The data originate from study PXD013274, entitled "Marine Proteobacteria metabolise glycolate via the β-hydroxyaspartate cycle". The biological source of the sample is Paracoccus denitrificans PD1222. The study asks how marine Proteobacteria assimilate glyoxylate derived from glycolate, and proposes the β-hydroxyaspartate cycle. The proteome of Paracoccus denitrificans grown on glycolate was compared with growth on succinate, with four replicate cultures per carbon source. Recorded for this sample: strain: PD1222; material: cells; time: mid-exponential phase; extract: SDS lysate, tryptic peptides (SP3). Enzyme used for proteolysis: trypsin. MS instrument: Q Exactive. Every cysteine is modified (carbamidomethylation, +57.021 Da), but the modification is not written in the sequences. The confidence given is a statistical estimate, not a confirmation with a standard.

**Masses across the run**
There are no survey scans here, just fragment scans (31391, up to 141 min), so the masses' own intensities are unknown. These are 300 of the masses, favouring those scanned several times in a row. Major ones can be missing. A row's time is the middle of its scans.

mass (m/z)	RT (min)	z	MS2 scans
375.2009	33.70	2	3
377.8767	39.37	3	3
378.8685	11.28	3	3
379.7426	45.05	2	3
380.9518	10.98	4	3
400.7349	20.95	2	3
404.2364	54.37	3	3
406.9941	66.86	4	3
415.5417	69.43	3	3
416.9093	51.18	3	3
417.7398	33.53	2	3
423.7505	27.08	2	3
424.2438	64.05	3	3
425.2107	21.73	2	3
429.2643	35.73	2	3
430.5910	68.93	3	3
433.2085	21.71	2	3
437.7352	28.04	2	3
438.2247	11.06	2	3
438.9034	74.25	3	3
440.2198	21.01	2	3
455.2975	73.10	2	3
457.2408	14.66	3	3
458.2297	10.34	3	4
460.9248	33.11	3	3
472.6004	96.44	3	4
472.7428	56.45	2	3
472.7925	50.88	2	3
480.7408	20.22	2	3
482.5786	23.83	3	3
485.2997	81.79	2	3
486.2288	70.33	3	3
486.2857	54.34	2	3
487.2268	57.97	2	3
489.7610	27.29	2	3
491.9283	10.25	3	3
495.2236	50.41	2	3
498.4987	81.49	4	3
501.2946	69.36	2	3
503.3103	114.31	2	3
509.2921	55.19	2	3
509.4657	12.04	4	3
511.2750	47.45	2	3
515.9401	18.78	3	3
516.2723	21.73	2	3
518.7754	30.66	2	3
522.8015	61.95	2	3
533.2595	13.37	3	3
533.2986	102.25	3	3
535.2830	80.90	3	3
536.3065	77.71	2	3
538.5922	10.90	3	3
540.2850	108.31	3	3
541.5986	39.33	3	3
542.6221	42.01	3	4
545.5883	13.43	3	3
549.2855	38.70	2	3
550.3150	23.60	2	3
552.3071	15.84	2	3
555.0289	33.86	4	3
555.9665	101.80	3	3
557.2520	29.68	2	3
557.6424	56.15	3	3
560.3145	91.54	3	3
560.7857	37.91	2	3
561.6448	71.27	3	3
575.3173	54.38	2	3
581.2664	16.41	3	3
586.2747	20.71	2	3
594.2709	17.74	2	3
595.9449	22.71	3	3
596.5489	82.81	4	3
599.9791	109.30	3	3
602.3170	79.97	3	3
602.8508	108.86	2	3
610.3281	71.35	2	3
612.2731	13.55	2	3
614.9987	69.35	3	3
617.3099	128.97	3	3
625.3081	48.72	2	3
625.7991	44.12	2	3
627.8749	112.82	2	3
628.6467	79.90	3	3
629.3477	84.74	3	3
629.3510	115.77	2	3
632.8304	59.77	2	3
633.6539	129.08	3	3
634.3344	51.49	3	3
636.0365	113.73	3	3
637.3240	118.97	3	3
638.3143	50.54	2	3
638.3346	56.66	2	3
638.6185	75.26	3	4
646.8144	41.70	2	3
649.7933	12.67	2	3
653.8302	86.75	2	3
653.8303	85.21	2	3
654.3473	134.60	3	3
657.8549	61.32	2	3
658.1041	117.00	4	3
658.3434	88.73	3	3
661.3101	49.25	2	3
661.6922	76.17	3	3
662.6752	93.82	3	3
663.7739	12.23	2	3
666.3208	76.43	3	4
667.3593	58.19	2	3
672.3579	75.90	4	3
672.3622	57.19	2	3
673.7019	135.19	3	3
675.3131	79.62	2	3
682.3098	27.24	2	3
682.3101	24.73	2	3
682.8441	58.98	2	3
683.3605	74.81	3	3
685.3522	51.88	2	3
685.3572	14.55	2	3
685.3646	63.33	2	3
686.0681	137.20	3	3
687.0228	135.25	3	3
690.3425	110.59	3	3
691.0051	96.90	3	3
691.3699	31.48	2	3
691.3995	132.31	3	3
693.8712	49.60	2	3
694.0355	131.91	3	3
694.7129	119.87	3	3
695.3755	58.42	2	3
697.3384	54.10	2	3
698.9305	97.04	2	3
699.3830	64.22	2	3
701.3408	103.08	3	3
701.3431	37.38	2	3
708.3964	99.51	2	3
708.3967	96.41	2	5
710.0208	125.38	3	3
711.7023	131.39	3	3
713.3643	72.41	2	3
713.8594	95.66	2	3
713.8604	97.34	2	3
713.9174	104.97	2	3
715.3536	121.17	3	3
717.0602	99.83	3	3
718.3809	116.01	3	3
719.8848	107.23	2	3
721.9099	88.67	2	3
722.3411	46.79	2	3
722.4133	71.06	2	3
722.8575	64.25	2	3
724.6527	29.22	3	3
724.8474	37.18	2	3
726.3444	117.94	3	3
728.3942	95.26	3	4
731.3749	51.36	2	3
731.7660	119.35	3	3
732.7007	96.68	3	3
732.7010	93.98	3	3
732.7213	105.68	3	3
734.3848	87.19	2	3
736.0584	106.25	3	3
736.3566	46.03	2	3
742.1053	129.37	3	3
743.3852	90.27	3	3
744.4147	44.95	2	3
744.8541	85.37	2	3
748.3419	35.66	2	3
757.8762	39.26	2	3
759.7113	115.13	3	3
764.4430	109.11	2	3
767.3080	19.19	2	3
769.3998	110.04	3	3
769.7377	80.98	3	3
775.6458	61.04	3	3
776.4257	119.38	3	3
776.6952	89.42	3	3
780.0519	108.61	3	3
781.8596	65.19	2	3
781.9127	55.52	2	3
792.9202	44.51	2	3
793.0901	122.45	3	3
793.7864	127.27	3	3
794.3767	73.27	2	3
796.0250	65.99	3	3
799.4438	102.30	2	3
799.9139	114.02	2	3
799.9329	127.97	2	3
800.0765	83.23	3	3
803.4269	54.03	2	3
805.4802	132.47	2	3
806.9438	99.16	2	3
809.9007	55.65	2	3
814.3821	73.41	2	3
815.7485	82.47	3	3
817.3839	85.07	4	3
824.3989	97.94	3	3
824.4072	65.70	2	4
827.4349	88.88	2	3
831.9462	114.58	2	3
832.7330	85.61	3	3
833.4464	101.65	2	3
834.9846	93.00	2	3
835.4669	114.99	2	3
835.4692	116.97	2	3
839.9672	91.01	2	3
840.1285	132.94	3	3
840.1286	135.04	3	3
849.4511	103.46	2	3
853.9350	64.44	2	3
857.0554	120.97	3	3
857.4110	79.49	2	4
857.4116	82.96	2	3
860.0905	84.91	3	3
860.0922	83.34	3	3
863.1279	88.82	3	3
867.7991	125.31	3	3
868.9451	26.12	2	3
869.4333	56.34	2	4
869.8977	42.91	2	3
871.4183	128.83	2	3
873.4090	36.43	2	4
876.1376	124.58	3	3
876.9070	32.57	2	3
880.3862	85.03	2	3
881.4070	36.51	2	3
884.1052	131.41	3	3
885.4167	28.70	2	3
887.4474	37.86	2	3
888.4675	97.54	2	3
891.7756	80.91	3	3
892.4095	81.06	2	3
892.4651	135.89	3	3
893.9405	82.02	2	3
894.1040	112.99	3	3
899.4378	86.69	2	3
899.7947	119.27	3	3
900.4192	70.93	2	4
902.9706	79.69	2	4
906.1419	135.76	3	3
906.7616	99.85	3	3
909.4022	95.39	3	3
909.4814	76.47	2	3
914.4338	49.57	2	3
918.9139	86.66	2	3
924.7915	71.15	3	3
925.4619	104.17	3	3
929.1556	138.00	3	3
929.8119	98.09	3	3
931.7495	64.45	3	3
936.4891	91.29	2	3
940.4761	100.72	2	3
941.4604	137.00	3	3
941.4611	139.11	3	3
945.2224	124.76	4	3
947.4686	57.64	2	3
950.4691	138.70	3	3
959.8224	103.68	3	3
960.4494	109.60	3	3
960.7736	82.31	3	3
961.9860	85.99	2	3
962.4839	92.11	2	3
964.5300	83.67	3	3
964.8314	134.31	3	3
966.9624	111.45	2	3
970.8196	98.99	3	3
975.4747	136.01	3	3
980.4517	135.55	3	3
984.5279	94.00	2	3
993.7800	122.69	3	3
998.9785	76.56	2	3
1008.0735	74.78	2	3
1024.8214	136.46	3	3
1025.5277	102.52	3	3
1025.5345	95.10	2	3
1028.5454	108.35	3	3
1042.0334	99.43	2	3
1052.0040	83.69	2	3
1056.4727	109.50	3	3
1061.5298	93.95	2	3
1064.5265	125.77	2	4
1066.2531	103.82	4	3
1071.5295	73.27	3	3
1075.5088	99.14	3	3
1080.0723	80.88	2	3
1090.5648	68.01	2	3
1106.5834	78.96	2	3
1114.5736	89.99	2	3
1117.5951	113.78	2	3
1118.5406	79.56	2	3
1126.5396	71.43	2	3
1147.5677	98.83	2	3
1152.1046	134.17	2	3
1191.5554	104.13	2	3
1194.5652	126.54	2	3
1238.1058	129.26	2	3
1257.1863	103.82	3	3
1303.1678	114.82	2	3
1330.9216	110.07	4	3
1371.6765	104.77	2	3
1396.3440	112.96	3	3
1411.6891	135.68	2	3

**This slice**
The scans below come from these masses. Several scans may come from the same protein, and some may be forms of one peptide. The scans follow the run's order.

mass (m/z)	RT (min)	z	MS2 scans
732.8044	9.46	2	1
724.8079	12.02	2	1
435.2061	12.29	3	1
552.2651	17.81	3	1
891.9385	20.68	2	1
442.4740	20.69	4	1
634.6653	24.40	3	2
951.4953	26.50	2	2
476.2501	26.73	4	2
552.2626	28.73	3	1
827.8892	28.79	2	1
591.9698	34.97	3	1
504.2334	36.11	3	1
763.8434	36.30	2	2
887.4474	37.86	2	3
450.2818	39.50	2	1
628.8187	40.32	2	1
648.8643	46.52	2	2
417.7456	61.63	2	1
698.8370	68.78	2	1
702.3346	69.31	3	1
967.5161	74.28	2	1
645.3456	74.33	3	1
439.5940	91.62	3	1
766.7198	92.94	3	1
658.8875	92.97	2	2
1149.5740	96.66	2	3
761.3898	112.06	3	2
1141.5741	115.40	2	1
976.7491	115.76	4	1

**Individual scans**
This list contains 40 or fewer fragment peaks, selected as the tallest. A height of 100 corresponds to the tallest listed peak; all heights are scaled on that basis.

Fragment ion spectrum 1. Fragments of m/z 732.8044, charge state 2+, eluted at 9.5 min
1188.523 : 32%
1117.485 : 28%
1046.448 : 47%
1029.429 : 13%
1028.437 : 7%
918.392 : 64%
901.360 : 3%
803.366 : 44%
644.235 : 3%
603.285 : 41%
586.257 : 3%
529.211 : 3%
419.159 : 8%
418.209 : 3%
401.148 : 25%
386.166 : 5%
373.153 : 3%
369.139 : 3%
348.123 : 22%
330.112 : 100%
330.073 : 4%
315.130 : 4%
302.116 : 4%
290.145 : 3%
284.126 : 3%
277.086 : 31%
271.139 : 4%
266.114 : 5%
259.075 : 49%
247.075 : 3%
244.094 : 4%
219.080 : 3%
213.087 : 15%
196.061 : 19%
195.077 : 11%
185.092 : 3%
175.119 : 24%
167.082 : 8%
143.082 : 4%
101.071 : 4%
Interpreted peaks: y1 at 175.119, y2 at 290.145, y3 at 418.209, y5 at 603.285, y7 at 803.366, y8 at 918.392, y9 at 1046.448, y10 at 1117.485, y11 at 1188.523, b2 at 277.086, b3 at 348.123, b4 at 419.159, y5-NH3 at 586.257, y8-NH3 at 901.360, y9-H2O at 1028.437, y9-NH3 at 1029.429, b2-CH4SO at 213.087, b2-H2O at 259.075, b3-CH4SO at 284.126, b3-H2O at 330.112, b4-H2O at 401.148, b5-H2O at 529.211, b6-H2O at 644.235, int(AA) at 143.082, int(M[Oxidation]A) at 219.080, int(QD) at 244.094, int(AAQ) at 271.139, int(AQD) at 315.130, int(AAQD) at 386.166, imm Q at 101.071
Peptide candidates:
  EM[Oxidation]AAQDAEGQQDR | 0.99

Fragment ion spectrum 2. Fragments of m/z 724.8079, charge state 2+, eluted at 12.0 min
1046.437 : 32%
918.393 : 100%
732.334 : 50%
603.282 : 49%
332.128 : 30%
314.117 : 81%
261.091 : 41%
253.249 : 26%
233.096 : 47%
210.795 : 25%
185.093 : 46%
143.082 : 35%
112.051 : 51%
Relative to scan 1, this peptide measures about 15.99 Da lighter. Recurring here: scan 1's y5, y8 and y9. Moved by the same mass: scan 1's b2 to 261.091, b3 to 332.128.
Interpreted peaks: y5 at 603.282, y6 at 732.334, y8 at 918.393, y9 at 1046.437, b2 at 261.091, b3 at 332.128, b3-H2O at 314.117, a2 at 233.096, int(AA) at 143.082
Peptide candidates:
  EMAAQDAEGQQDR | 0.99

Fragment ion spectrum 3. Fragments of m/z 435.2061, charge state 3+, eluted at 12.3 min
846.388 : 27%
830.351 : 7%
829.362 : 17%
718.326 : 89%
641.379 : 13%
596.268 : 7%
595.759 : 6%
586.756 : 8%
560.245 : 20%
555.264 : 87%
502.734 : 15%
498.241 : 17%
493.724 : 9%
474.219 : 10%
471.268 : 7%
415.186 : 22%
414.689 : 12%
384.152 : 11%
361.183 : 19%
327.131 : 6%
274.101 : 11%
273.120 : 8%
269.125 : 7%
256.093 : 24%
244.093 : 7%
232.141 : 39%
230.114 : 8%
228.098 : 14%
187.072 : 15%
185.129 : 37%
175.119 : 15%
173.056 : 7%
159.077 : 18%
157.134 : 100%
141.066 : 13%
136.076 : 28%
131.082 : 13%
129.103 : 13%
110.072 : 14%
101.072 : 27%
Interpreted peaks: y1 at 175.119, y2 at 232.141, y3 at 361.183, y4 at 498.241, y5 at 555.264, y6 at 718.326, y7 at 846.388, y8^2 at 474.219, y9^2 at 502.734, y10^2 at 560.245, y11^2 at 595.759, b2 at 185.129, y7-NH3 at 829.362, y7-H2O^2 at 414.689, y7-NH3^2 at 415.186, y9-H2O^2 at 493.724, y11-H2O^2 at 586.756, a2 at 157.134, int(GT-CO) at 131.082, int(GT-H2O) at 141.066, int(GT) at 159.077, int(DG) at 173.056, int(AD) at 187.072, int(TQ) at 230.114, int(ADG) at 244.093, int(DGT-H2O) at 256.093, int(DGT) at 274.101, imm Q at 101.072, imm H at 110.072, imm Y at 136.076
Peptide candidates:
  LADGTQYGHEGR | 0.99

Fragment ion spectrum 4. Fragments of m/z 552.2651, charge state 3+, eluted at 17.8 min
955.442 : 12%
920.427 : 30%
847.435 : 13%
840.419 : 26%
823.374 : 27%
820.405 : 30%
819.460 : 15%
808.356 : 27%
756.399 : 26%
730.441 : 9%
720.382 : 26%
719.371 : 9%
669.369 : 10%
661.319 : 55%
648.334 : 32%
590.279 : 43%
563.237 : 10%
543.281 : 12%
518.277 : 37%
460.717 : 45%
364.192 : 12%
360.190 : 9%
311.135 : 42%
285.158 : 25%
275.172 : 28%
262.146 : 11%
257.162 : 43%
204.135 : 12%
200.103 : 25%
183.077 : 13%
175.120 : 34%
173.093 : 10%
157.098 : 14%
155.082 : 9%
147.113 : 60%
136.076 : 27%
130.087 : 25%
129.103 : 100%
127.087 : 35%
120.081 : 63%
Interpreted peaks: y1 at 147.113, y2 at 204.135, y3 at 275.172, y6 at 590.279, y7 at 661.319, y8 at 808.356, b6 at 648.334, b7 at 719.371, b7^2 at 360.190, b8 at 847.435, y1-H2O at 129.103, y1-NH3 at 130.087, y3-H2O at 257.162, imm Y at 136.076
Peptide candidates:
  KSTPYAAQM[Oxidation]AAEDAGK | 0.99

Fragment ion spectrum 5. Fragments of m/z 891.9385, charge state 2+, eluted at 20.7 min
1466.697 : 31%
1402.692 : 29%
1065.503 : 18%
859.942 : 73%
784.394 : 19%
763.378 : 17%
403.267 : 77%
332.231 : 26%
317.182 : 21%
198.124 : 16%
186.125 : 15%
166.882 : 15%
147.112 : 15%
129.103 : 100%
Against scan 4, the neutral mass is about 128.09 Da heavier. The peaks in common include scan 4's y1. Moved by the same mass: scan 4's y2 to 332.231 (y3 here), y3 to 403.267 (y4 here).
Interpreted peaks: y1 at 147.112, y3 at 332.231, y4 at 403.267, y14 at 1466.697, b3 at 317.182, b10 at 1065.503, y1-H2O at 129.103, y14-CH4SO at 1402.692, b2-H2O at 198.124, p-CH4SO^2 at 859.942, int(GK) at 186.125
Peptide candidates:
  KSTPYAAQM[Oxidation]AAEDAGKK | 0.90

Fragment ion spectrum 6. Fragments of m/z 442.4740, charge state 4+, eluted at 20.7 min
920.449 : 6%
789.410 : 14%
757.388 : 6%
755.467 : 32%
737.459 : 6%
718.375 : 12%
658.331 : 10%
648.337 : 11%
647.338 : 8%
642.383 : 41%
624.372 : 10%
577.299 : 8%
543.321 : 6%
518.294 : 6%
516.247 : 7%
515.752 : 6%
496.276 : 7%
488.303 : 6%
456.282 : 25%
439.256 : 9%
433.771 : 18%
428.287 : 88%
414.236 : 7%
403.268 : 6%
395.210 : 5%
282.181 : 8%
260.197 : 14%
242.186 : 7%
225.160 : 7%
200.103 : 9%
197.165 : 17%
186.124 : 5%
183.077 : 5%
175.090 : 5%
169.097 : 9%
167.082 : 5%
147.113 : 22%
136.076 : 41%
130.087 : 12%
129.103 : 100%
Against scan 4, the neutral mass is about 112.09 Da heavier. Shared peaks include that scan's b6 and y1. Shifted by that mass: scan 4's y8 to 920.449 (y9 here).
Interpreted peaks: y1 at 147.113, y4 at 403.268, y5 at 518.294, y6 at 647.338, y7 at 718.375, y8 at 789.410, y8^2 at 395.210, y9 at 920.449, b4 at 414.236, b5 at 577.299, b6 at 648.337, y1-H2O at 129.103, y1-NH3 at 130.087, y10-H2O^2 at 515.752, imm Y at 136.076
Peptide candidates:
  KSTPYAAQMAAEDAGKK | 0.99
Likely co-fragmented peptide: KIVDPAIK, charge 2, m/z 442.28; its peaks: b2 at 242.186, y2 at 260.197, y4 at 428.287, b4 at 456.282, b6 at 624.372, y6 at 642.383, b7 at 737.459, y7 at 755.467

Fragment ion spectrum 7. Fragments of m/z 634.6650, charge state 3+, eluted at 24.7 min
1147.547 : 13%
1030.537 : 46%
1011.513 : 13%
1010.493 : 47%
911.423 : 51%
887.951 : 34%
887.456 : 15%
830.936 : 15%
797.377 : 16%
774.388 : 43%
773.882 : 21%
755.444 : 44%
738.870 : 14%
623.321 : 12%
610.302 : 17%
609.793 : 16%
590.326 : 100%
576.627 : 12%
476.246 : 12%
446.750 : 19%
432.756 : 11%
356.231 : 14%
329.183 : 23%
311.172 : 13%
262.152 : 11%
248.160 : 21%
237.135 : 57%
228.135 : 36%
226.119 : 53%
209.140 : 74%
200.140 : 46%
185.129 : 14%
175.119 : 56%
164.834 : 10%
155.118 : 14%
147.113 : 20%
Interpreted peaks: y1 at 147.113, y2 at 248.160, y4 at 476.246, y5 at 623.321, y7 at 797.377, y8 at 911.423, y9 at 1010.493, y10 at 1147.547, y11^2 at 609.793, y15^2 at 773.882, y17^2 at 887.456, b3 at 356.231, b8 at 755.444, b9^2 at 446.750, b2-NH3 at 226.119, int(GVA) at 228.135, int(ATGV) at 329.183
Peptide candidates:
  KNIATGVAHVNSSFNNTK | 0.99

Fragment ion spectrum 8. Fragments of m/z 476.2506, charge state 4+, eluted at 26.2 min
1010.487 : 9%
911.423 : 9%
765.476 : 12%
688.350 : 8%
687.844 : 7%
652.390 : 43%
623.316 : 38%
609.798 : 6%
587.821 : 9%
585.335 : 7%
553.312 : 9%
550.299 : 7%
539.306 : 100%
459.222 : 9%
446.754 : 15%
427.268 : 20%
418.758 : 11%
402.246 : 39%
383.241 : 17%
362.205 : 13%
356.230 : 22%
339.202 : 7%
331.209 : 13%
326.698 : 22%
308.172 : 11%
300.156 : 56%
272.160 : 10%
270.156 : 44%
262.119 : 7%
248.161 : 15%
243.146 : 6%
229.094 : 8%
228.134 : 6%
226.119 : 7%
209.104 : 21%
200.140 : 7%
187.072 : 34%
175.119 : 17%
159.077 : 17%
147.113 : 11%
Same neutral mass as scan 7, at another charge, but 2 min later. Shared peaks include scan 7's b3, b9^2, y1, y2, y5, y8, y9 and y11^2.
Interpreted peaks: y1 at 147.113, y2 at 248.161, y3 at 362.205, y5 at 623.316, y8 at 911.423, y9 at 1010.487, y11^2 at 609.798, y13^2 at 687.844, b2 at 243.146, b3 at 356.230, b4 at 427.268, b6 at 585.335, b9^2 at 446.754, b11^2 at 553.312, y4-NH3 at 459.222, b2-NH3 at 226.119, b3-NH3 at 339.202, b12-H2O^2 at 587.821, int(GVA) at 228.134, int(VAH) at 308.172, y13^2 13C at 688.350
Peptide candidates:
  KNIATGVAHVNSSFNNTK | 0.99
Likely co-fragmented peptide: DALIHAGVR, charge 2, m/z 476.27; its peaks: y1 at 175.119, b2 at 187.072, b3 at 300.156, y3 at 331.209, y4 at 402.246, y5 at 539.306, b5 at 550.299, y6 at 652.390, y7 at 765.476

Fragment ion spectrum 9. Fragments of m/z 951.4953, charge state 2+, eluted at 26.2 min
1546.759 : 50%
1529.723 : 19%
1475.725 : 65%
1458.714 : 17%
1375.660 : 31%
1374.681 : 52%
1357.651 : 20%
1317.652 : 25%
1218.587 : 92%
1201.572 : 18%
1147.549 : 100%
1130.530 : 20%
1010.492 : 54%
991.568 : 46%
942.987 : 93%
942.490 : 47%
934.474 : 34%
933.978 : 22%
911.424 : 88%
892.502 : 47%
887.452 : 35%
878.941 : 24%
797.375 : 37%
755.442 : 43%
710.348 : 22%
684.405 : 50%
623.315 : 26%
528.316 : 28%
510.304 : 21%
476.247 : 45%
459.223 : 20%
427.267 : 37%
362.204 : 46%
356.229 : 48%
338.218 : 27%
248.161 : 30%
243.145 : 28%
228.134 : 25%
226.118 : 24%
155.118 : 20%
The same neutral mass as scan 8, at another charge and at about the same time. The peaks in common include scan 8's b2, b3, b4, y2, y3, y5, y8 and y9.
Interpreted peaks: y2 at 248.161, y3 at 362.204, y4 at 476.247, y5 at 623.315, y6 at 710.348, y7 at 797.375, y8 at 911.424, y9 at 1010.492, y10 at 1147.549, y11 at 1218.587, y12 at 1317.652, y13 at 1374.681, y14 at 1475.725, y15 at 1546.759, y17^2 at 887.452, b2 at 243.145, b3 at 356.229, b4 at 427.267, b5 at 528.316, b7 at 684.405, b8 at 755.442, b9 at 892.502, b10 at 991.568, y4-NH3 at 459.223, y10-NH3 at 1130.530, y11-NH3 at 1201.572, y13-NH3 at 1357.651, y15-NH3 at 1529.723, y17-NH3^2 at 878.941, b2-NH3 at 226.118, b3-H2O at 338.218, b5-H2O at 510.304, p-H2O^2 at 942.490, p-NH3^2 at 942.987, int(NI) at 228.134
Peptide candidates:
  KNIATGVAHVNSSFNNTK | 0.99

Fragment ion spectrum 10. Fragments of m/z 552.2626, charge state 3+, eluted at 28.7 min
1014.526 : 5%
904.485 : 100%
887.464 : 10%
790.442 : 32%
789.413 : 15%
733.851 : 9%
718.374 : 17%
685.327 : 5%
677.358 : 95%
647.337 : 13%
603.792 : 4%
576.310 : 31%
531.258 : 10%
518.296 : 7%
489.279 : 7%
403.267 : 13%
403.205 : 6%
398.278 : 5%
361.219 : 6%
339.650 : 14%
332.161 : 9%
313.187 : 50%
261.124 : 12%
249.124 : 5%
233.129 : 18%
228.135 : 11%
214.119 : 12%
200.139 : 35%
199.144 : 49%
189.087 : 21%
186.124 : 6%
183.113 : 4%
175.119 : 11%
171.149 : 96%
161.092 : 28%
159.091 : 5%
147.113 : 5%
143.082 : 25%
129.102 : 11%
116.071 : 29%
Relative to scan 5, this peptide measures about 128.10 Da lighter. The peaks in common include scan 5's y1 and y4. Moved by the same mass: scan 5's b3 to 189.087 (b2 here).
Interpreted peaks: y1 at 147.113, y4 at 403.267, y5 at 518.296, y6 at 647.337, y7 at 718.374, y8 at 789.413, y12^2 at 603.792, y13^2 at 685.327, y14^2 at 733.851, b2 at 189.087, y1-H2O at 129.102, a2 at 161.092
Peptide candidates:
  STPYAAQM[Oxidation]AAEDAGKK | 0.99
Likely co-fragmented peptide: VVNITSQSVR, charge 2, m/z 551.81; its peaks: y1 at 175.119, b2 at 199.144, b3 at 313.187, y3 at 361.219, y4 at 489.279, y5 at 576.310, y6 at 677.358, y7 at 790.442, y8 at 904.485

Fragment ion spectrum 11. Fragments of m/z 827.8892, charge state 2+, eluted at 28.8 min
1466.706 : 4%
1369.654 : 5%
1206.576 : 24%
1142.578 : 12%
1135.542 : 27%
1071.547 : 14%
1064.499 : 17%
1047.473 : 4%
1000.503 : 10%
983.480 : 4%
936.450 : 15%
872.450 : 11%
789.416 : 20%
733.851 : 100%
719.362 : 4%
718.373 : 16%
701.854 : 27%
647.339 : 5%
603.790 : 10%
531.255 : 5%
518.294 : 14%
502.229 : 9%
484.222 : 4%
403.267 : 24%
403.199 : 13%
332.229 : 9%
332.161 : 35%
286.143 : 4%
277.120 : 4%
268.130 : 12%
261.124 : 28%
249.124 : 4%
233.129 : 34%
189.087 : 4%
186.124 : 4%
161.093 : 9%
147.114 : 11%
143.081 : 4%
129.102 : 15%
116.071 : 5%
Same neutral mass as scan 10, in a different charge state and at about the same time. The peaks in common include scan 10's y1, y4, y5, y6, y7, y8, y12^2 and y14^2.
Interpreted peaks: y1 at 147.114, y3 at 332.229, y4 at 403.267, y5 at 518.294, y6 at 647.339, y7 at 718.373, y8 at 789.416, y9 at 936.450, y10 at 1064.499, y11 at 1135.542, y12 at 1206.576, y12^2 at 603.790, y13 at 1369.654, y14 at 1466.706, y14^2 at 733.851, b2 at 189.087, b3 at 286.143, y1-H2O at 129.102, y9-CH4SO at 872.450, y10-CH4SO at 1000.503, y10-NH3 at 1047.473, y11-CH4SO at 1071.547, y12-CH4SO at 1142.578, y14-CH4SO^2 at 701.854, b3-H2O at 268.130, b5-H2O at 502.229, a2 at 161.093, int(AA) at 143.081, int(GK) at 186.124, int(PY-CO) at 233.129, int(PY) at 261.124, int(PYA) at 332.161, int(PYAA) at 403.199, int(PYAAQ) at 531.255
Peptide candidates:
  STPYAAQM[Oxidation]AAEDAGKK | 0.99

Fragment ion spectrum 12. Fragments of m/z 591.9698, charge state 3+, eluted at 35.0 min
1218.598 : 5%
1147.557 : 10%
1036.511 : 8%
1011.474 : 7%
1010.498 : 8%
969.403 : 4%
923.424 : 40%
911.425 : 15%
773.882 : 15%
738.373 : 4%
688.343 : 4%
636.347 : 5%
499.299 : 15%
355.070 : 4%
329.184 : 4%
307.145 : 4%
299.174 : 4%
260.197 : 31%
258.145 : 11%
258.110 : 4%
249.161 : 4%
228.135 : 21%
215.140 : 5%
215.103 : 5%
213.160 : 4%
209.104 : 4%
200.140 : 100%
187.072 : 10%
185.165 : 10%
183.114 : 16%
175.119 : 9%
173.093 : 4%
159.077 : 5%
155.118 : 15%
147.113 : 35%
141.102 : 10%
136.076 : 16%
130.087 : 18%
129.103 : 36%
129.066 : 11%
Compared with scan 7, the neutral mass is about 128.09 Da lighter. Recurring here: that scan's y1, y8, y9, y10 and y15^2.
Interpreted peaks: y1 at 147.113, y8 at 911.425, y9 at 1010.498, y10 at 1147.557, y11 at 1218.598, y14^2 at 738.373, y15^2 at 773.882, b2 at 228.135, b3 at 299.174, y1-H2O at 129.103, y1-NH3 at 130.087, y3-NH3^2 at 173.093, a2 at 200.140, int(TG) at 159.077, int(AH) at 209.104, int(TGV) at 258.145, int(ATGV) at 329.184
Peptide candidates:
  NIATGVAHVNSSFNNTK | 0.90

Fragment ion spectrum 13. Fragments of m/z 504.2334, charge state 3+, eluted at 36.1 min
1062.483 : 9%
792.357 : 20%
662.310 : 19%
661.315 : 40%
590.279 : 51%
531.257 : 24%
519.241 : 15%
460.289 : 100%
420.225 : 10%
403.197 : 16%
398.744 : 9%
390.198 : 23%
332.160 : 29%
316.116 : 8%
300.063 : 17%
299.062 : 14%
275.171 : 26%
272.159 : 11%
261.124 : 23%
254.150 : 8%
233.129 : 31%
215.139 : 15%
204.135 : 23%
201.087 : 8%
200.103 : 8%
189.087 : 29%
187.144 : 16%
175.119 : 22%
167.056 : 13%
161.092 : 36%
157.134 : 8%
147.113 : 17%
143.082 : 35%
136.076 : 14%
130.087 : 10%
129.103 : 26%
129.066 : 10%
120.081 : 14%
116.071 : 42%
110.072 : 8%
Against scan 11, this peptide measures about 144.09 Da lighter. The peaks in common include scan 11's b2 and y1. Moved by the same mass: scan 11's y9 to 792.357 (y8 here), y12 to 1062.483 (y11 here).
Interpreted peaks: y1 at 147.113, y2 at 204.135, y3 at 275.171, y4 at 390.198, y5 at 519.241, y6 at 590.279, y7 at 661.315, y8 at 792.357, y11 at 1062.483, b2 at 189.087, y1-H2O at 129.103, y1-NH3 at 130.087, a2 at 161.092, int(AED) at 316.116, int(PYA) at 332.160, int(PYAA) at 403.197, int(PYAAQ) at 531.257, imm Y at 136.076
Peptide candidates:
  STPYAAQMAAEDAGK | 0.99

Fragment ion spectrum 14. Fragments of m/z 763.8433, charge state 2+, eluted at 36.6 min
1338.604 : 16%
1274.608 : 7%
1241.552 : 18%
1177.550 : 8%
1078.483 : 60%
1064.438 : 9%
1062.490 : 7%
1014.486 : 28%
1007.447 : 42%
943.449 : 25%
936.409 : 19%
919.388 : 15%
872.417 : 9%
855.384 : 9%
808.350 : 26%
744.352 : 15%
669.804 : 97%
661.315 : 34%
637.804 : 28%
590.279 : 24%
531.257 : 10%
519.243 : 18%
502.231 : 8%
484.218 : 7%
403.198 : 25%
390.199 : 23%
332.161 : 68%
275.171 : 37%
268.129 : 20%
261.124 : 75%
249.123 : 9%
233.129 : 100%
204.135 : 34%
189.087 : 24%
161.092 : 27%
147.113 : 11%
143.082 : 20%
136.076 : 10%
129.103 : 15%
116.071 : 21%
Compared with scan 13, this peptide measures about 15.99 Da heavier. Recurring here: that scan's b2, y1, y2, y3, y4, y5, y6 and y7. Moved by the same mass: scan 13's y8 to 808.350, y11 to 1078.483.
Interpreted peaks: y1 at 147.113, y2 at 204.135, y3 at 275.171, y4 at 390.199, y5 at 519.243, y6 at 590.279, y7 at 661.315, y8 at 808.350, y9 at 936.409, y10 at 1007.447, y11 at 1078.483, y12 at 1241.552, y13 at 1338.604, y13^2 at 669.804, b2 at 189.087, y1-H2O at 129.103, y8-CH4SO at 744.352, y9-CH4SO at 872.417, y10-CH4SO at 943.449, y11-CH4SO at 1014.486, y12-CH4SO at 1177.550, y13-CH4SO at 1274.608, y13-CH4SO^2 at 637.804, b3-H2O at 268.129, b5-H2O at 502.231, a2 at 161.092, int(AA) at 143.082, int(PY-CO) at 233.129, int(PY) at 261.124, int(PYA) at 332.161, int(PYAA) at 403.198, int(PYAAQ) at 531.257, imm Y at 136.076
Peptide candidates:
  STPYAAQM[Oxidation]AAEDAGK | 0.99

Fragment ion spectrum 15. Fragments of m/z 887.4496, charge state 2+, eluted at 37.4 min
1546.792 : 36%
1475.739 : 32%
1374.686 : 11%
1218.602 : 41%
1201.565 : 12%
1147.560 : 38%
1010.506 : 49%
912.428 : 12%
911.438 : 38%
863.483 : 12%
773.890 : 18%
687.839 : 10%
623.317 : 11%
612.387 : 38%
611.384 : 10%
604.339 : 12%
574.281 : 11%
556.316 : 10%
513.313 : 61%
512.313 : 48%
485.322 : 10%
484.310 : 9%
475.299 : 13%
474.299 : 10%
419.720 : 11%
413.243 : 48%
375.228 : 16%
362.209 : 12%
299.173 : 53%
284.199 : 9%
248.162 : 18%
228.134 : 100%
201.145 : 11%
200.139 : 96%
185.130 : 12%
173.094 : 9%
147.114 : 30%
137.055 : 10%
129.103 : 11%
The same neutral mass as scan 12, at another charge, but 2 min later. The peaks in common include scan 12's b2, b3, y1, y8, y9, y10, y11 and y15^2.
Interpreted peaks: y1 at 147.114, y2 at 248.162, y3 at 362.209, y5 at 623.317, y8 at 911.438, y9 at 1010.506, y10 at 1147.560, y10^2 at 574.281, y11 at 1218.602, y13 at 1374.686, y13^2 at 687.839, y14 at 1475.739, y15 at 1546.792, y15^2 at 773.890, b2 at 228.134, b3 at 299.173, b6 at 556.316, b9 at 863.483, y1-H2O at 129.103, y11-NH3 at 1201.565, a2 at 200.139, int(AT) at 173.094, int(IA) at 185.130, a2 13C at 201.145
Peptide candidates:
  NIATGVAHVNSSFNNTK | 0.99

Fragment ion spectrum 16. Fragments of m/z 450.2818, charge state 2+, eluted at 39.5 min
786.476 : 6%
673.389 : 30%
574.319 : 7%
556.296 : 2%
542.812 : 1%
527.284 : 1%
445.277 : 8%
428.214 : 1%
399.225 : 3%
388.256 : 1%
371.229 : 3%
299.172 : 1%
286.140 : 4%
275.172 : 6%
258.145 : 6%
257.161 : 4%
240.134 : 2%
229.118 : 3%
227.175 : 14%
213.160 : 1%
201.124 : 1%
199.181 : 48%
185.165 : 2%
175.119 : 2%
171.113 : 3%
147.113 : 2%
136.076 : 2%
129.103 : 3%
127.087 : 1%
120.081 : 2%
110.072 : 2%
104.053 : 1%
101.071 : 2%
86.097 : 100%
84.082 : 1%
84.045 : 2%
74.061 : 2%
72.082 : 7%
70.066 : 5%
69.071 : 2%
Interpreted peaks: y1 at 147.113, y2 at 275.172, y3 at 388.256, y4 at 445.277, y5 at 574.319, y6 at 673.389, y7 at 786.476, b2 at 227.175, y1-H2O at 129.103, y2-H2O at 257.161, y2-NH3 at 258.145, y3-NH3 at 371.229, a2 at 199.181, int(GL) at 171.113, int(IV-CO) at 185.165, int(VE-CO) at 201.124, int(IV) at 213.160, int(VE) at 229.118, int(VEG) at 286.140, int(GLQ) at 299.172, int(IVEG) at 399.225, int(EGLQ) at 428.214, imm V at 72.082, imm E-H2O at 84.045, imm K-NH3 at 84.082, imm L/I at 86.097, imm Q at 101.071
Peptide candidates:
  IIVEGLQK | 0.99

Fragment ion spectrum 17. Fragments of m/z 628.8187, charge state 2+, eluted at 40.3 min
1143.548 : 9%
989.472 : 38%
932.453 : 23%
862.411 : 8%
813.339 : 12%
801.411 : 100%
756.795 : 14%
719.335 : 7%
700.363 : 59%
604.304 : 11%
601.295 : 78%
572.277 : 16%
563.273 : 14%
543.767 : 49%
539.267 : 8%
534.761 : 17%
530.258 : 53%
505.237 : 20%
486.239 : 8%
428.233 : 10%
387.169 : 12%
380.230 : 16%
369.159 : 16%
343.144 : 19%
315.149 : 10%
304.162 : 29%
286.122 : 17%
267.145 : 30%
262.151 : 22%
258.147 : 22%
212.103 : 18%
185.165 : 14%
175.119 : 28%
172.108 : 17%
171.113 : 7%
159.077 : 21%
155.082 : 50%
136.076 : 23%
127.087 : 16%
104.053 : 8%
Interpreted peaks: y1 at 175.119, y2 at 304.162, y4 at 530.258, y5 at 601.295, y6 at 700.363, y7 at 801.411, y8 at 932.453, y9 at 989.472, y10^2 at 543.767, y11 at 1143.548, y11^2 at 572.277, b2 at 171.113, y9-H2O^2 at 486.239, y10-H2O^2 at 534.761, y11-H2O^2 at 563.273, b6-H2O at 539.267, int(GP-CO) at 127.087, int(GP) at 155.082, int(GPG) at 212.103, int(PGM) at 286.122, int(GPGM) at 343.144, int(PGMT) at 387.169, imm M at 104.053
Peptide candidates:
  IGPGMTVAPEER | 0.99

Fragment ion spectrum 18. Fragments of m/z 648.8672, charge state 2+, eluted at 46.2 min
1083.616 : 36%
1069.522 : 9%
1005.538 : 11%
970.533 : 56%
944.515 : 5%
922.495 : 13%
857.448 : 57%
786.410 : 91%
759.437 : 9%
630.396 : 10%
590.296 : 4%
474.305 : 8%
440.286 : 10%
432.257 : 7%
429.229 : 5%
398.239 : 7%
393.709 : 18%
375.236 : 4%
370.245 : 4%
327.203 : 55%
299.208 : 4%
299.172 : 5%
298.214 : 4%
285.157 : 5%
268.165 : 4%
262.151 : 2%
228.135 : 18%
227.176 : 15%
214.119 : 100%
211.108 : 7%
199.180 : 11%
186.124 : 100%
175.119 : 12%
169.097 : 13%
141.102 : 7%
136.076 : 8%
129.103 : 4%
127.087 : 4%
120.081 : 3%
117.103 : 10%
Interpreted peaks: y1 at 175.119, y3 at 375.236, y4 at 432.257, y7 at 786.410, y7^2 at 393.709, y8 at 857.448, y8^2 at 429.229, y9 at 970.533, y10 at 1083.616, b2 at 214.119, b3 at 327.203, b4 at 440.286, b9 at 922.495, a2 at 186.124, a3 at 299.208, int(AP-CO) at 141.102, int(AP) at 169.097, int(IL-CO) at 199.180, int(IL) at 227.176, int(ILA) at 298.214
Peptide candidates:
  NVILAPQEGVTR | 0.99

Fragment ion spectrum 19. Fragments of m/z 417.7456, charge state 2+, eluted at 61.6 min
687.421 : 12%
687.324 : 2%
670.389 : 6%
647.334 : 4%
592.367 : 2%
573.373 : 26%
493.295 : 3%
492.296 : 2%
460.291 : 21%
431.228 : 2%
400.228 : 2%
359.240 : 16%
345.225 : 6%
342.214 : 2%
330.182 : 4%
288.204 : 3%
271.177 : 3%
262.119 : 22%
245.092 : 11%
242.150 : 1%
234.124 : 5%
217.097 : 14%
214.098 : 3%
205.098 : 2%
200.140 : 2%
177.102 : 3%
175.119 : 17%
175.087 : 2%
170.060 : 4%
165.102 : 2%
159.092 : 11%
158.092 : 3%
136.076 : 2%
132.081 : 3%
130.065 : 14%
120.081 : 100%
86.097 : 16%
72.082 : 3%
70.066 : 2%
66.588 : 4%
Interpreted peaks: y1 at 175.119, y2 at 288.204, y3 at 359.240, y4 at 460.291, y5 at 573.373, y6 at 687.421, b2 at 262.119, y1-NH3 at 158.092, y2-NH3 at 271.177, y3-NH3 at 342.214, y6-NH3 at 670.389, b2-NH3 at 245.092, a2 at 234.124, imm L/I at 86.097, imm F at 120.081
Peptide candidates:
  FNITAIR | 0.65
  FNLTALR | 0.35
The I/L forms fit the peaks equally well.

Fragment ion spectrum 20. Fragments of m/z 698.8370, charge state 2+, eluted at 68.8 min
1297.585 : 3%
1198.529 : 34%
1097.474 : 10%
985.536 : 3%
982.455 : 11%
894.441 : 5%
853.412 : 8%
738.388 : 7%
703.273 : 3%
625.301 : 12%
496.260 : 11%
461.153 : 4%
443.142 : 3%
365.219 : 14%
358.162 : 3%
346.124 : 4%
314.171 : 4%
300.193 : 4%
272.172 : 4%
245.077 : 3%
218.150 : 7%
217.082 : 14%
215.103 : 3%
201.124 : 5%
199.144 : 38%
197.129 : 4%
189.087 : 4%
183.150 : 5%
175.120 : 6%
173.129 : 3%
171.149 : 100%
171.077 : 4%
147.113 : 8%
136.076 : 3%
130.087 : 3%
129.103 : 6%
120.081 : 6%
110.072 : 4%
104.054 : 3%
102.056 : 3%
Interpreted peaks: y1 at 147.113, y2 at 218.150, y3 at 365.219, y4 at 496.260, y5 at 625.301, y6 at 738.388, y7 at 853.412, y8 at 982.455, y9 at 1097.474, y10 at 1198.529, b2 at 199.144, b3 at 300.193, y1-H2O at 129.103, y1-NH3 at 130.087, y2-NH3 at 201.124, a2 at 171.149, int(TD-CO) at 189.087, int(TD) at 217.082, int(DE) at 245.077, int(TDE) at 346.124, int(EDI) at 358.162, int(TDED) at 461.153, imm E at 102.056, imm M at 104.054, imm F at 120.081
Peptide candidates:
  VVTDEDIEMFAK | 0.99

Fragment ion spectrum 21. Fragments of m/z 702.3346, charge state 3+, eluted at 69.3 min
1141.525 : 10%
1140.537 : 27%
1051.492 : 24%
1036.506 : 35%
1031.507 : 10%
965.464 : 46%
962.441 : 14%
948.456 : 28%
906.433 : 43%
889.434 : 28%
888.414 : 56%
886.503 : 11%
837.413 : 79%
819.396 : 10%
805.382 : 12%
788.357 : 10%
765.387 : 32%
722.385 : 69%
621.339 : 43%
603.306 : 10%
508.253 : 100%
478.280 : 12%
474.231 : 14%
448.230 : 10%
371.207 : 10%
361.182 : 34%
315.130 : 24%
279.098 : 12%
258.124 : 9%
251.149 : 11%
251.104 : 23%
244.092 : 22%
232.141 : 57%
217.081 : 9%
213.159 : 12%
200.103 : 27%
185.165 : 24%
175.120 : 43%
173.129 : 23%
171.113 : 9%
Interpreted peaks: y1 at 175.120, y2 at 232.141, y3 at 361.182, y4 at 508.253, y5 at 621.339, y6 at 722.385, y7 at 837.413, y8 at 965.464, y9 at 1036.506, b4 at 448.230, b7 at 805.382, b8 at 906.433, b10 at 1140.537, y7-H2O at 819.396, y8-NH3 at 948.456, y8-H2O^2 at 474.231, b7-NH3 at 788.357, b8-H2O at 888.414, b9-H2O at 1051.492, int(AQ) at 200.103, int(DT) at 217.081, int(QD) at 244.092, int(HL) at 251.149, int(AQD) at 315.130
Peptide candidates:
  NPVHLDETYAQDTIFEGR | 0.99

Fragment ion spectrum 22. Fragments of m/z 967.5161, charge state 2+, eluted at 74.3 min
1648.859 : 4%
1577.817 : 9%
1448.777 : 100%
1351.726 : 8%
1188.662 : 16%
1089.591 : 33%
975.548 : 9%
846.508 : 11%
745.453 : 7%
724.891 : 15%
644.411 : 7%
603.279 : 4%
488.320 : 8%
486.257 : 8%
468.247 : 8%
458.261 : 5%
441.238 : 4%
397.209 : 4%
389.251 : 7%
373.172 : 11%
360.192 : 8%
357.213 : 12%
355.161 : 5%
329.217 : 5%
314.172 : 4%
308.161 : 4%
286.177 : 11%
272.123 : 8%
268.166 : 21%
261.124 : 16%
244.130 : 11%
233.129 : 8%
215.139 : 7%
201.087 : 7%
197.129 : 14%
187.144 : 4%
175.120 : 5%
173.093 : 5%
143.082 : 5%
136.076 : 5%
Interpreted peaks: y1 at 175.120, y3 at 389.251, y4 at 488.320, y6 at 644.411, y7 at 745.453, y8 at 846.508, y9 at 975.548, y10 at 1089.591, y11 at 1188.662, y12 at 1351.726, y13 at 1448.777, y13^2 at 724.891, y14 at 1577.817, y15 at 1648.859, b2 at 215.139, b3 at 286.177, b4 at 357.213, b5 at 486.257, b2-H2O at 197.129, b3-H2O at 268.166, b5-H2O at 468.247, a2 at 187.144, a4 at 329.217, a5 at 458.261, int(AA) at 143.082, int(TA) at 173.093, int(AE) at 201.087, int(PY-CO) at 233.129, int(TAA) at 244.130, int(PY) at 261.124, int(AAE) at 272.123, int(PYV) at 360.192, int(TAAE) at 373.172, int(PYVNE) at 603.279, imm Y at 136.076
Peptide candidates:
  LTAAEPYVNETTGVVTLR | 0.99

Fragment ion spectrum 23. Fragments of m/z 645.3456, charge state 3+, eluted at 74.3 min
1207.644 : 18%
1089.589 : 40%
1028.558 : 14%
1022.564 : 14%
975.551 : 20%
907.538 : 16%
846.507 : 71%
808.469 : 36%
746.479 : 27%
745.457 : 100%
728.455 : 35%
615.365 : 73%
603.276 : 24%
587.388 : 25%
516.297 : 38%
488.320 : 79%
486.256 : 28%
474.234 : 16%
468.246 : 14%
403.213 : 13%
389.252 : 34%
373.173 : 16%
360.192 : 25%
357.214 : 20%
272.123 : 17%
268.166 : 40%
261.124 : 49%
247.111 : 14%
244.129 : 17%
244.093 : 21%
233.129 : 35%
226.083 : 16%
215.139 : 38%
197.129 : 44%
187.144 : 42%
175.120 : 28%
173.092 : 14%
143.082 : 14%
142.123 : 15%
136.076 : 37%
The same neutral mass as scan 22, at another charge and at about the same time. Shared peaks include scan 22's b5, y1, y3, y4, y7, y8, y9 and y10.
Interpreted peaks: y1 at 175.120, y3 at 389.252, y4 at 488.320, y5 at 587.388, y7 at 745.457, y8 at 846.507, y9 at 975.551, y10 at 1089.589, b2 at 215.139, b4 at 357.214, b5 at 486.256, b2-H2O at 197.129, b3-H2O at 268.166, b5-H2O at 468.246, a2 at 187.144, int(AA) at 143.082, int(TA) at 173.092, int(NE-H2O) at 226.083, int(PY-CO) at 233.129, int(NE) at 244.093, int(TAA) at 244.129, int(PY) at 261.124, int(AAE) at 272.123, int(PYV) at 360.192, int(TAAE) at 373.173, int(PYVN) at 474.234, int(PYVNE) at 603.276, imm Y at 136.076
Peptide candidates:
  LTAAEPYVNETTGVVTLR | 0.99

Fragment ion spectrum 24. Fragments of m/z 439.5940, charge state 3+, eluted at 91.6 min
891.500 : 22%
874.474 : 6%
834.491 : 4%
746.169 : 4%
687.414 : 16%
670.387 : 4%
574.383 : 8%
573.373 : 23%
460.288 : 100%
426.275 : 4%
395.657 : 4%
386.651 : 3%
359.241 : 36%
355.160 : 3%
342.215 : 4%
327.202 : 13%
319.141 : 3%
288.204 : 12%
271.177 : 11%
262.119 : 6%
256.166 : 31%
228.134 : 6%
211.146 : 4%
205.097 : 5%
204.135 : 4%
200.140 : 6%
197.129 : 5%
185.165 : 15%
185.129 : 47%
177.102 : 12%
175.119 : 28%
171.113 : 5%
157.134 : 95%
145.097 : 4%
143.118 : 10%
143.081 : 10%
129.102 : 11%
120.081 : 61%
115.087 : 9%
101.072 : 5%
Interpreted peaks: y1 at 175.119, y2 at 288.204, y3 at 359.241, y4 at 460.288, y5 at 573.373, y6 at 687.414, y7 at 834.491, y8 at 891.500, b2 at 185.129, b3 at 256.166, b4 at 327.202, b5 at 426.275, y2-NH3 at 271.177, y3-NH3 at 342.215, y6-NH3 at 670.387, y8-NH3 at 874.474, a2 at 157.134, int(AA-CO) at 115.087, int(AA) at 143.081, int(AV-CO) at 143.118, int(AV) at 171.113, int(GF-CO) at 177.102, int(NI-CO) at 200.140, int(GF) at 205.097, int(NI) at 228.134, int(FN) at 262.119, int(GFN) at 319.141, imm F at 120.081
Peptide candidates:
  ALAAVGFNITAIR | 0.99

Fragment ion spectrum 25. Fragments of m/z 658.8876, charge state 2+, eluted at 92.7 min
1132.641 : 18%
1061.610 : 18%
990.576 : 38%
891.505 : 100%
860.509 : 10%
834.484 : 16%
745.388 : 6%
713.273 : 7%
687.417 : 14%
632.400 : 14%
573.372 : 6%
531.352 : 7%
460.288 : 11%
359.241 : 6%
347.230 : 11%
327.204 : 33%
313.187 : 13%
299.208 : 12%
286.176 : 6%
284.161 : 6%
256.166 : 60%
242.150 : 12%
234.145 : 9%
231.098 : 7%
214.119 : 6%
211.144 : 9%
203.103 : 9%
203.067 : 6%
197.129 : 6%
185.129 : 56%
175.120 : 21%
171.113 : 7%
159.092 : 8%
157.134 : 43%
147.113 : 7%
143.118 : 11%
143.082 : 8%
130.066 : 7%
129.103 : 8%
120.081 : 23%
Same neutral mass as scan 24, in a different charge state. Shared peaks include that scan's b4, y1, y3, y4, y5, y6, y7 and y8.
Interpreted peaks: y1 at 175.120, y3 at 359.241, y4 at 460.288, y5 at 573.372, y6 at 687.417, y7 at 834.484, y8 at 891.505, y9 at 990.576, y10 at 1061.610, y11 at 1132.641, b2 at 185.129, b3 at 256.166, b4 at 327.204, a2 at 157.134, a4 at 299.208, int(AA) at 143.082, int(AV-CO) at 143.118, int(AV) at 171.113, int(AAV) at 242.150, int(ITA) at 286.176, imm F at 120.081
Peptide candidates:
  ALAAVGFNITAIR | 0.99

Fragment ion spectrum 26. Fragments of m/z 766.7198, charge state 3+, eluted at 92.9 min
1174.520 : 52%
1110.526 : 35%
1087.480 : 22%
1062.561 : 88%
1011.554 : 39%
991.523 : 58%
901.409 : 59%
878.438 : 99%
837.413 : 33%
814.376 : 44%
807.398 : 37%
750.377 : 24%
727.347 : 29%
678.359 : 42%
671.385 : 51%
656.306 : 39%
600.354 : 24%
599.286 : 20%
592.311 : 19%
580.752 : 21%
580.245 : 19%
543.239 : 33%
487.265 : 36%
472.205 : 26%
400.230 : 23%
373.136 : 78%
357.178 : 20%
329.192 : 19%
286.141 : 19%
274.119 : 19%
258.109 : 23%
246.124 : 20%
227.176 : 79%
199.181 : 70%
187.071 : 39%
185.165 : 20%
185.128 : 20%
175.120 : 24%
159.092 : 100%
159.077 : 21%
Interpreted peaks: y5 at 599.286, y6 at 656.306, y7 at 727.347, y8 at 814.376, y9 at 901.409, y10 at 1087.480, y11 at 1174.520, b2 at 227.176, b10 at 1011.554, y6-CH4SO at 592.311, y8-CH4SO at 750.377, y9-CH4SO at 837.413, y11-CH4SO at 1110.526, a2 at 199.181, imm W at 159.092
Peptide candidates:
  ILISDVQGNAISWSSAGTM[Oxidation]GFK | 0.90
Likely co-fragmented peptide: DAADVAIAEGFAVER, charge 2, m/z 767.38; its peaks: y1 at 175.120, b2 at 187.071, b3 at 258.109, b4 at 373.136, b5 at 472.205, b6 at 543.239, y6 at 678.359, y7 at 807.398, y8 at 878.438, y9 at 991.523, y10 at 1062.561

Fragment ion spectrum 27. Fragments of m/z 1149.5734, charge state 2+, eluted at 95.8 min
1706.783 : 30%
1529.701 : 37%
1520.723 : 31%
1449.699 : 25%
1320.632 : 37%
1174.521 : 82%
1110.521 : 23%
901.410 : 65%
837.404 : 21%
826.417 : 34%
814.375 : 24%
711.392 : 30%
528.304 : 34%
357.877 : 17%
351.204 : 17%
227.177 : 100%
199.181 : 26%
Same neutral mass as scan 26, in a different charge state, but 3 min later. The peaks in common include scan 26's b2, y8, y9 and y11.
Interpreted peaks: y3 at 351.204, y8 at 814.375, y9 at 901.410, y11 at 1174.521, y15 at 1529.701, b2 at 227.177, y11-CH4SO at 1110.521, a2 at 199.181
Peptide candidates:
  ILISDVQGNAISWSSAGTM[Oxidation]GFK | 0.90

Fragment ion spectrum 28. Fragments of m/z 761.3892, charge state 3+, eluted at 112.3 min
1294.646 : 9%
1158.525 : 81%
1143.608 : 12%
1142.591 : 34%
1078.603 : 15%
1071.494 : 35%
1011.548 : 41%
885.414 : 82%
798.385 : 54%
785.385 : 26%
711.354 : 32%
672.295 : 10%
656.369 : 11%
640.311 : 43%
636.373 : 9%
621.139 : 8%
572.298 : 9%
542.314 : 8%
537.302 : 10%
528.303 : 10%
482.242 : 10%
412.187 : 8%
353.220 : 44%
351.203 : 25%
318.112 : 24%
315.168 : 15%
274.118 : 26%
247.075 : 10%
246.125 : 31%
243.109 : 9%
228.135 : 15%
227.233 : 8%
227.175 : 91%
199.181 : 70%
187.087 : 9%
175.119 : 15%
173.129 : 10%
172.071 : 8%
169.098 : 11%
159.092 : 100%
Compared with scan 27, this peptide measures about 15.99 Da lighter. Recurring here: scan 27's b2 and y3. Shifted by that mass: scan 27's y8 to 798.385, y9 to 885.414, y11 to 1158.525.
Interpreted peaks: y3 at 351.203, y4 at 482.242, y6 at 640.311, y7 at 711.354, y8 at 798.385, y9 at 885.414, y10 at 1071.494, y11 at 1158.525, b2 at 227.175, b5 at 542.314, b10 at 1011.548, a2 at 199.181, int(GN) at 172.071, int(VQ) at 228.135, int(GNA) at 243.109, int(SW-CO) at 246.125, int(SW) at 274.118, imm W at 159.092
Peptide candidates:
  ILISDVQGNAISWSSAGTMGFK | 0.99

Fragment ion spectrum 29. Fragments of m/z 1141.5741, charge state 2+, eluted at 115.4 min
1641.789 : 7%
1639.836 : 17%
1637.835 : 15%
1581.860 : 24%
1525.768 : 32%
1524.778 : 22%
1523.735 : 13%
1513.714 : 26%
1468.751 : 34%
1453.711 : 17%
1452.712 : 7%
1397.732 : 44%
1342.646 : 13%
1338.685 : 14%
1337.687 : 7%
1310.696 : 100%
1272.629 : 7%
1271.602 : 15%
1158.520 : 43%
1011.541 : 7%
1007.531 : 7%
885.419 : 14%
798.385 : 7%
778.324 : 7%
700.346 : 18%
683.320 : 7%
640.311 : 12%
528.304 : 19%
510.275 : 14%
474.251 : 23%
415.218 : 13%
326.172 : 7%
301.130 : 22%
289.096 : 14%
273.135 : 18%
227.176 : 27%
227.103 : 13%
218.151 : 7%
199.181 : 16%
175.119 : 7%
The same neutral mass as scan 28, in a different charge state, but 3 min later. Recurring here: scan 28's b2, b10, y6, y8, y9 and y11.
Interpreted peaks: y6 at 640.311, y8 at 798.385, y9 at 885.419, y11 at 1158.520, y12 at 1271.602, y13 at 1342.646, y15 at 1513.714, y16 at 1641.789, b2 at 227.176, b10 at 1011.541, b13 at 1397.732, a2 at 199.181, int(ISDV) at 415.218
Peptide candidates:
  ILISDVQGNAISWSSAGTMGFK | 0.90

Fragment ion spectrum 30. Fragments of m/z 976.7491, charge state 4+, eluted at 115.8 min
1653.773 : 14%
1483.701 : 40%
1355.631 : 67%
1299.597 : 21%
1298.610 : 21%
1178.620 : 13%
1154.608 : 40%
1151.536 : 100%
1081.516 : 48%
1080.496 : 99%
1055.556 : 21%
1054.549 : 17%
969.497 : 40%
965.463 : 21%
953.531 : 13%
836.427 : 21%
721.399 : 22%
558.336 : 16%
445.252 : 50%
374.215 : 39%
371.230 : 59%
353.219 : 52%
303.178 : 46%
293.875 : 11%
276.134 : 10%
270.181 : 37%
Interpreted peaks: y3 at 303.178, y4 at 374.215, y5 at 445.252, y6 at 558.336, y7 at 721.399, y8 at 836.427, y9 at 965.463, y10 at 1080.496, y11 at 1151.536, y12 at 1298.610, y13 at 1355.631, b3 at 270.181, b4 at 371.230, b25^2 at 1154.608, b4-H2O at 353.219, int(AGF) at 276.134
Peptide candidates:
  VGLTPAAAAEAVAHGHQVLVETGAGLGAGFADEDYLAAGAR | 0.90

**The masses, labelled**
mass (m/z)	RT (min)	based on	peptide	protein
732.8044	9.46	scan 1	EM[Oxidation]AAQDAEGQQDR	Efflux transporter, RND family, MFP subunit (A1B2Y3)
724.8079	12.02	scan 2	EMAAQDAEGQQDR	Efflux transporter, RND family, MFP subunit (A1B2Y3)
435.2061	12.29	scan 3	LADGTQYGHEGR	Efflux transporter, RND family, MFP subunit (A1B2Y3)
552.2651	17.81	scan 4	KSTPYAAQM[Oxidation]AAEDAGK	rpsK
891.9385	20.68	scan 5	KSTPYAAQM[Oxidation]AAEDAGKK	rpsK
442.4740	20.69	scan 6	KSTPYAAQMAAEDAGKK	rpsK
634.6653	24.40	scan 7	KNIATGVAHVNSSFNNTK	rpsK
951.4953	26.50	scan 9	KNIATGVAHVNSSFNNTK	rpsK
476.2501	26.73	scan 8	KNIATGVAHVNSSFNNTK	rpsK
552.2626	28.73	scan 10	STPYAAQM[Oxidation]AAEDAGKK	rpsK
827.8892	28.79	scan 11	STPYAAQM[Oxidation]AAEDAGKK	rpsK
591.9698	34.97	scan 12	NIATGVAHVNSSFNNTK	rpsK
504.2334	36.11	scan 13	STPYAAQMAAEDAGK	rpsK
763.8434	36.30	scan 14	STPYAAQM[Oxidation]AAEDAGK	rpsK
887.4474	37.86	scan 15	NIATGVAHVNSSFNNTK	rpsK
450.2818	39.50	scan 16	IIVEGLQK	Efflux transporter, RND family, MFP subunit (A1B2Y3)
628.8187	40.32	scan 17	IGPGMTVAPEER	Efflux transporter, RND family, MFP subunit (A1B2Y3)
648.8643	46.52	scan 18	NVILAPQEGVTR	Efflux transporter, RND family, MFP subunit (A1B2Y3)
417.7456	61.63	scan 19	FNITAIR (I or L uncertain)	rpsK
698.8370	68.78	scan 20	VVTDEDIEMFAK	MaoC domain protein dehydratase (A1B884)
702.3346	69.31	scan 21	NPVHLDETYAQDTIFEGR	MaoC domain protein dehydratase (A1B884)
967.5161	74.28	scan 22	LTAAEPYVNETTGVVTLR	Efflux transporter, RND family, MFP subunit (A1B2Y3)
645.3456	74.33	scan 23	LTAAEPYVNETTGVVTLR	Efflux transporter, RND family, MFP subunit (A1B2Y3)
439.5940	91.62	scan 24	ALAAVGFNITAIR	rpsK
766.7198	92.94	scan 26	ILISDVQGNAISWSSAGTM[Oxidation]GFK	rpsK
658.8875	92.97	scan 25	ALAAVGFNITAIR	rpsK
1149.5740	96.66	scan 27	ILISDVQGNAISWSSAGTM[Oxidation]GFK	rpsK
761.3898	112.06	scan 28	ILISDVQGNAISWSSAGTMGFK	rpsK
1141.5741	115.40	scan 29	ILISDVQGNAISWSSAGTMGFK	rpsK
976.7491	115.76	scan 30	VGLTPAAAAEAVAHGHQVLVETGAGLGAGFADEDYLAAGAR	-

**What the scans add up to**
- Scans 1, 2, 3, 16, 17, 18, 22 and 23: 6 peptides of Efflux transporter, RND family, MFP subunit (Pden_1780, A1B2Y3). These scans cover residues 227-239, 245-274, 301-312 and 356-375 of its 451 residues.
- Scans 4, 5, 6, 7, 8, 9, 10, 11, 12, 13, 14, 15, 19, 24, 25, 26, 27, 28 and 29: 9 peptides of Small ribosomal subunit protein uS11 (rpsK, A1B051). These scans cover residues 14-53, 57-73 and 99-111 of its 129 residues.
- Scans 20 and 21: 2 peptides of MaoC domain protein dehydratase (Pden_3661, A1B884). These scans cover residues 27-38 and 44-61 of its 148 residues.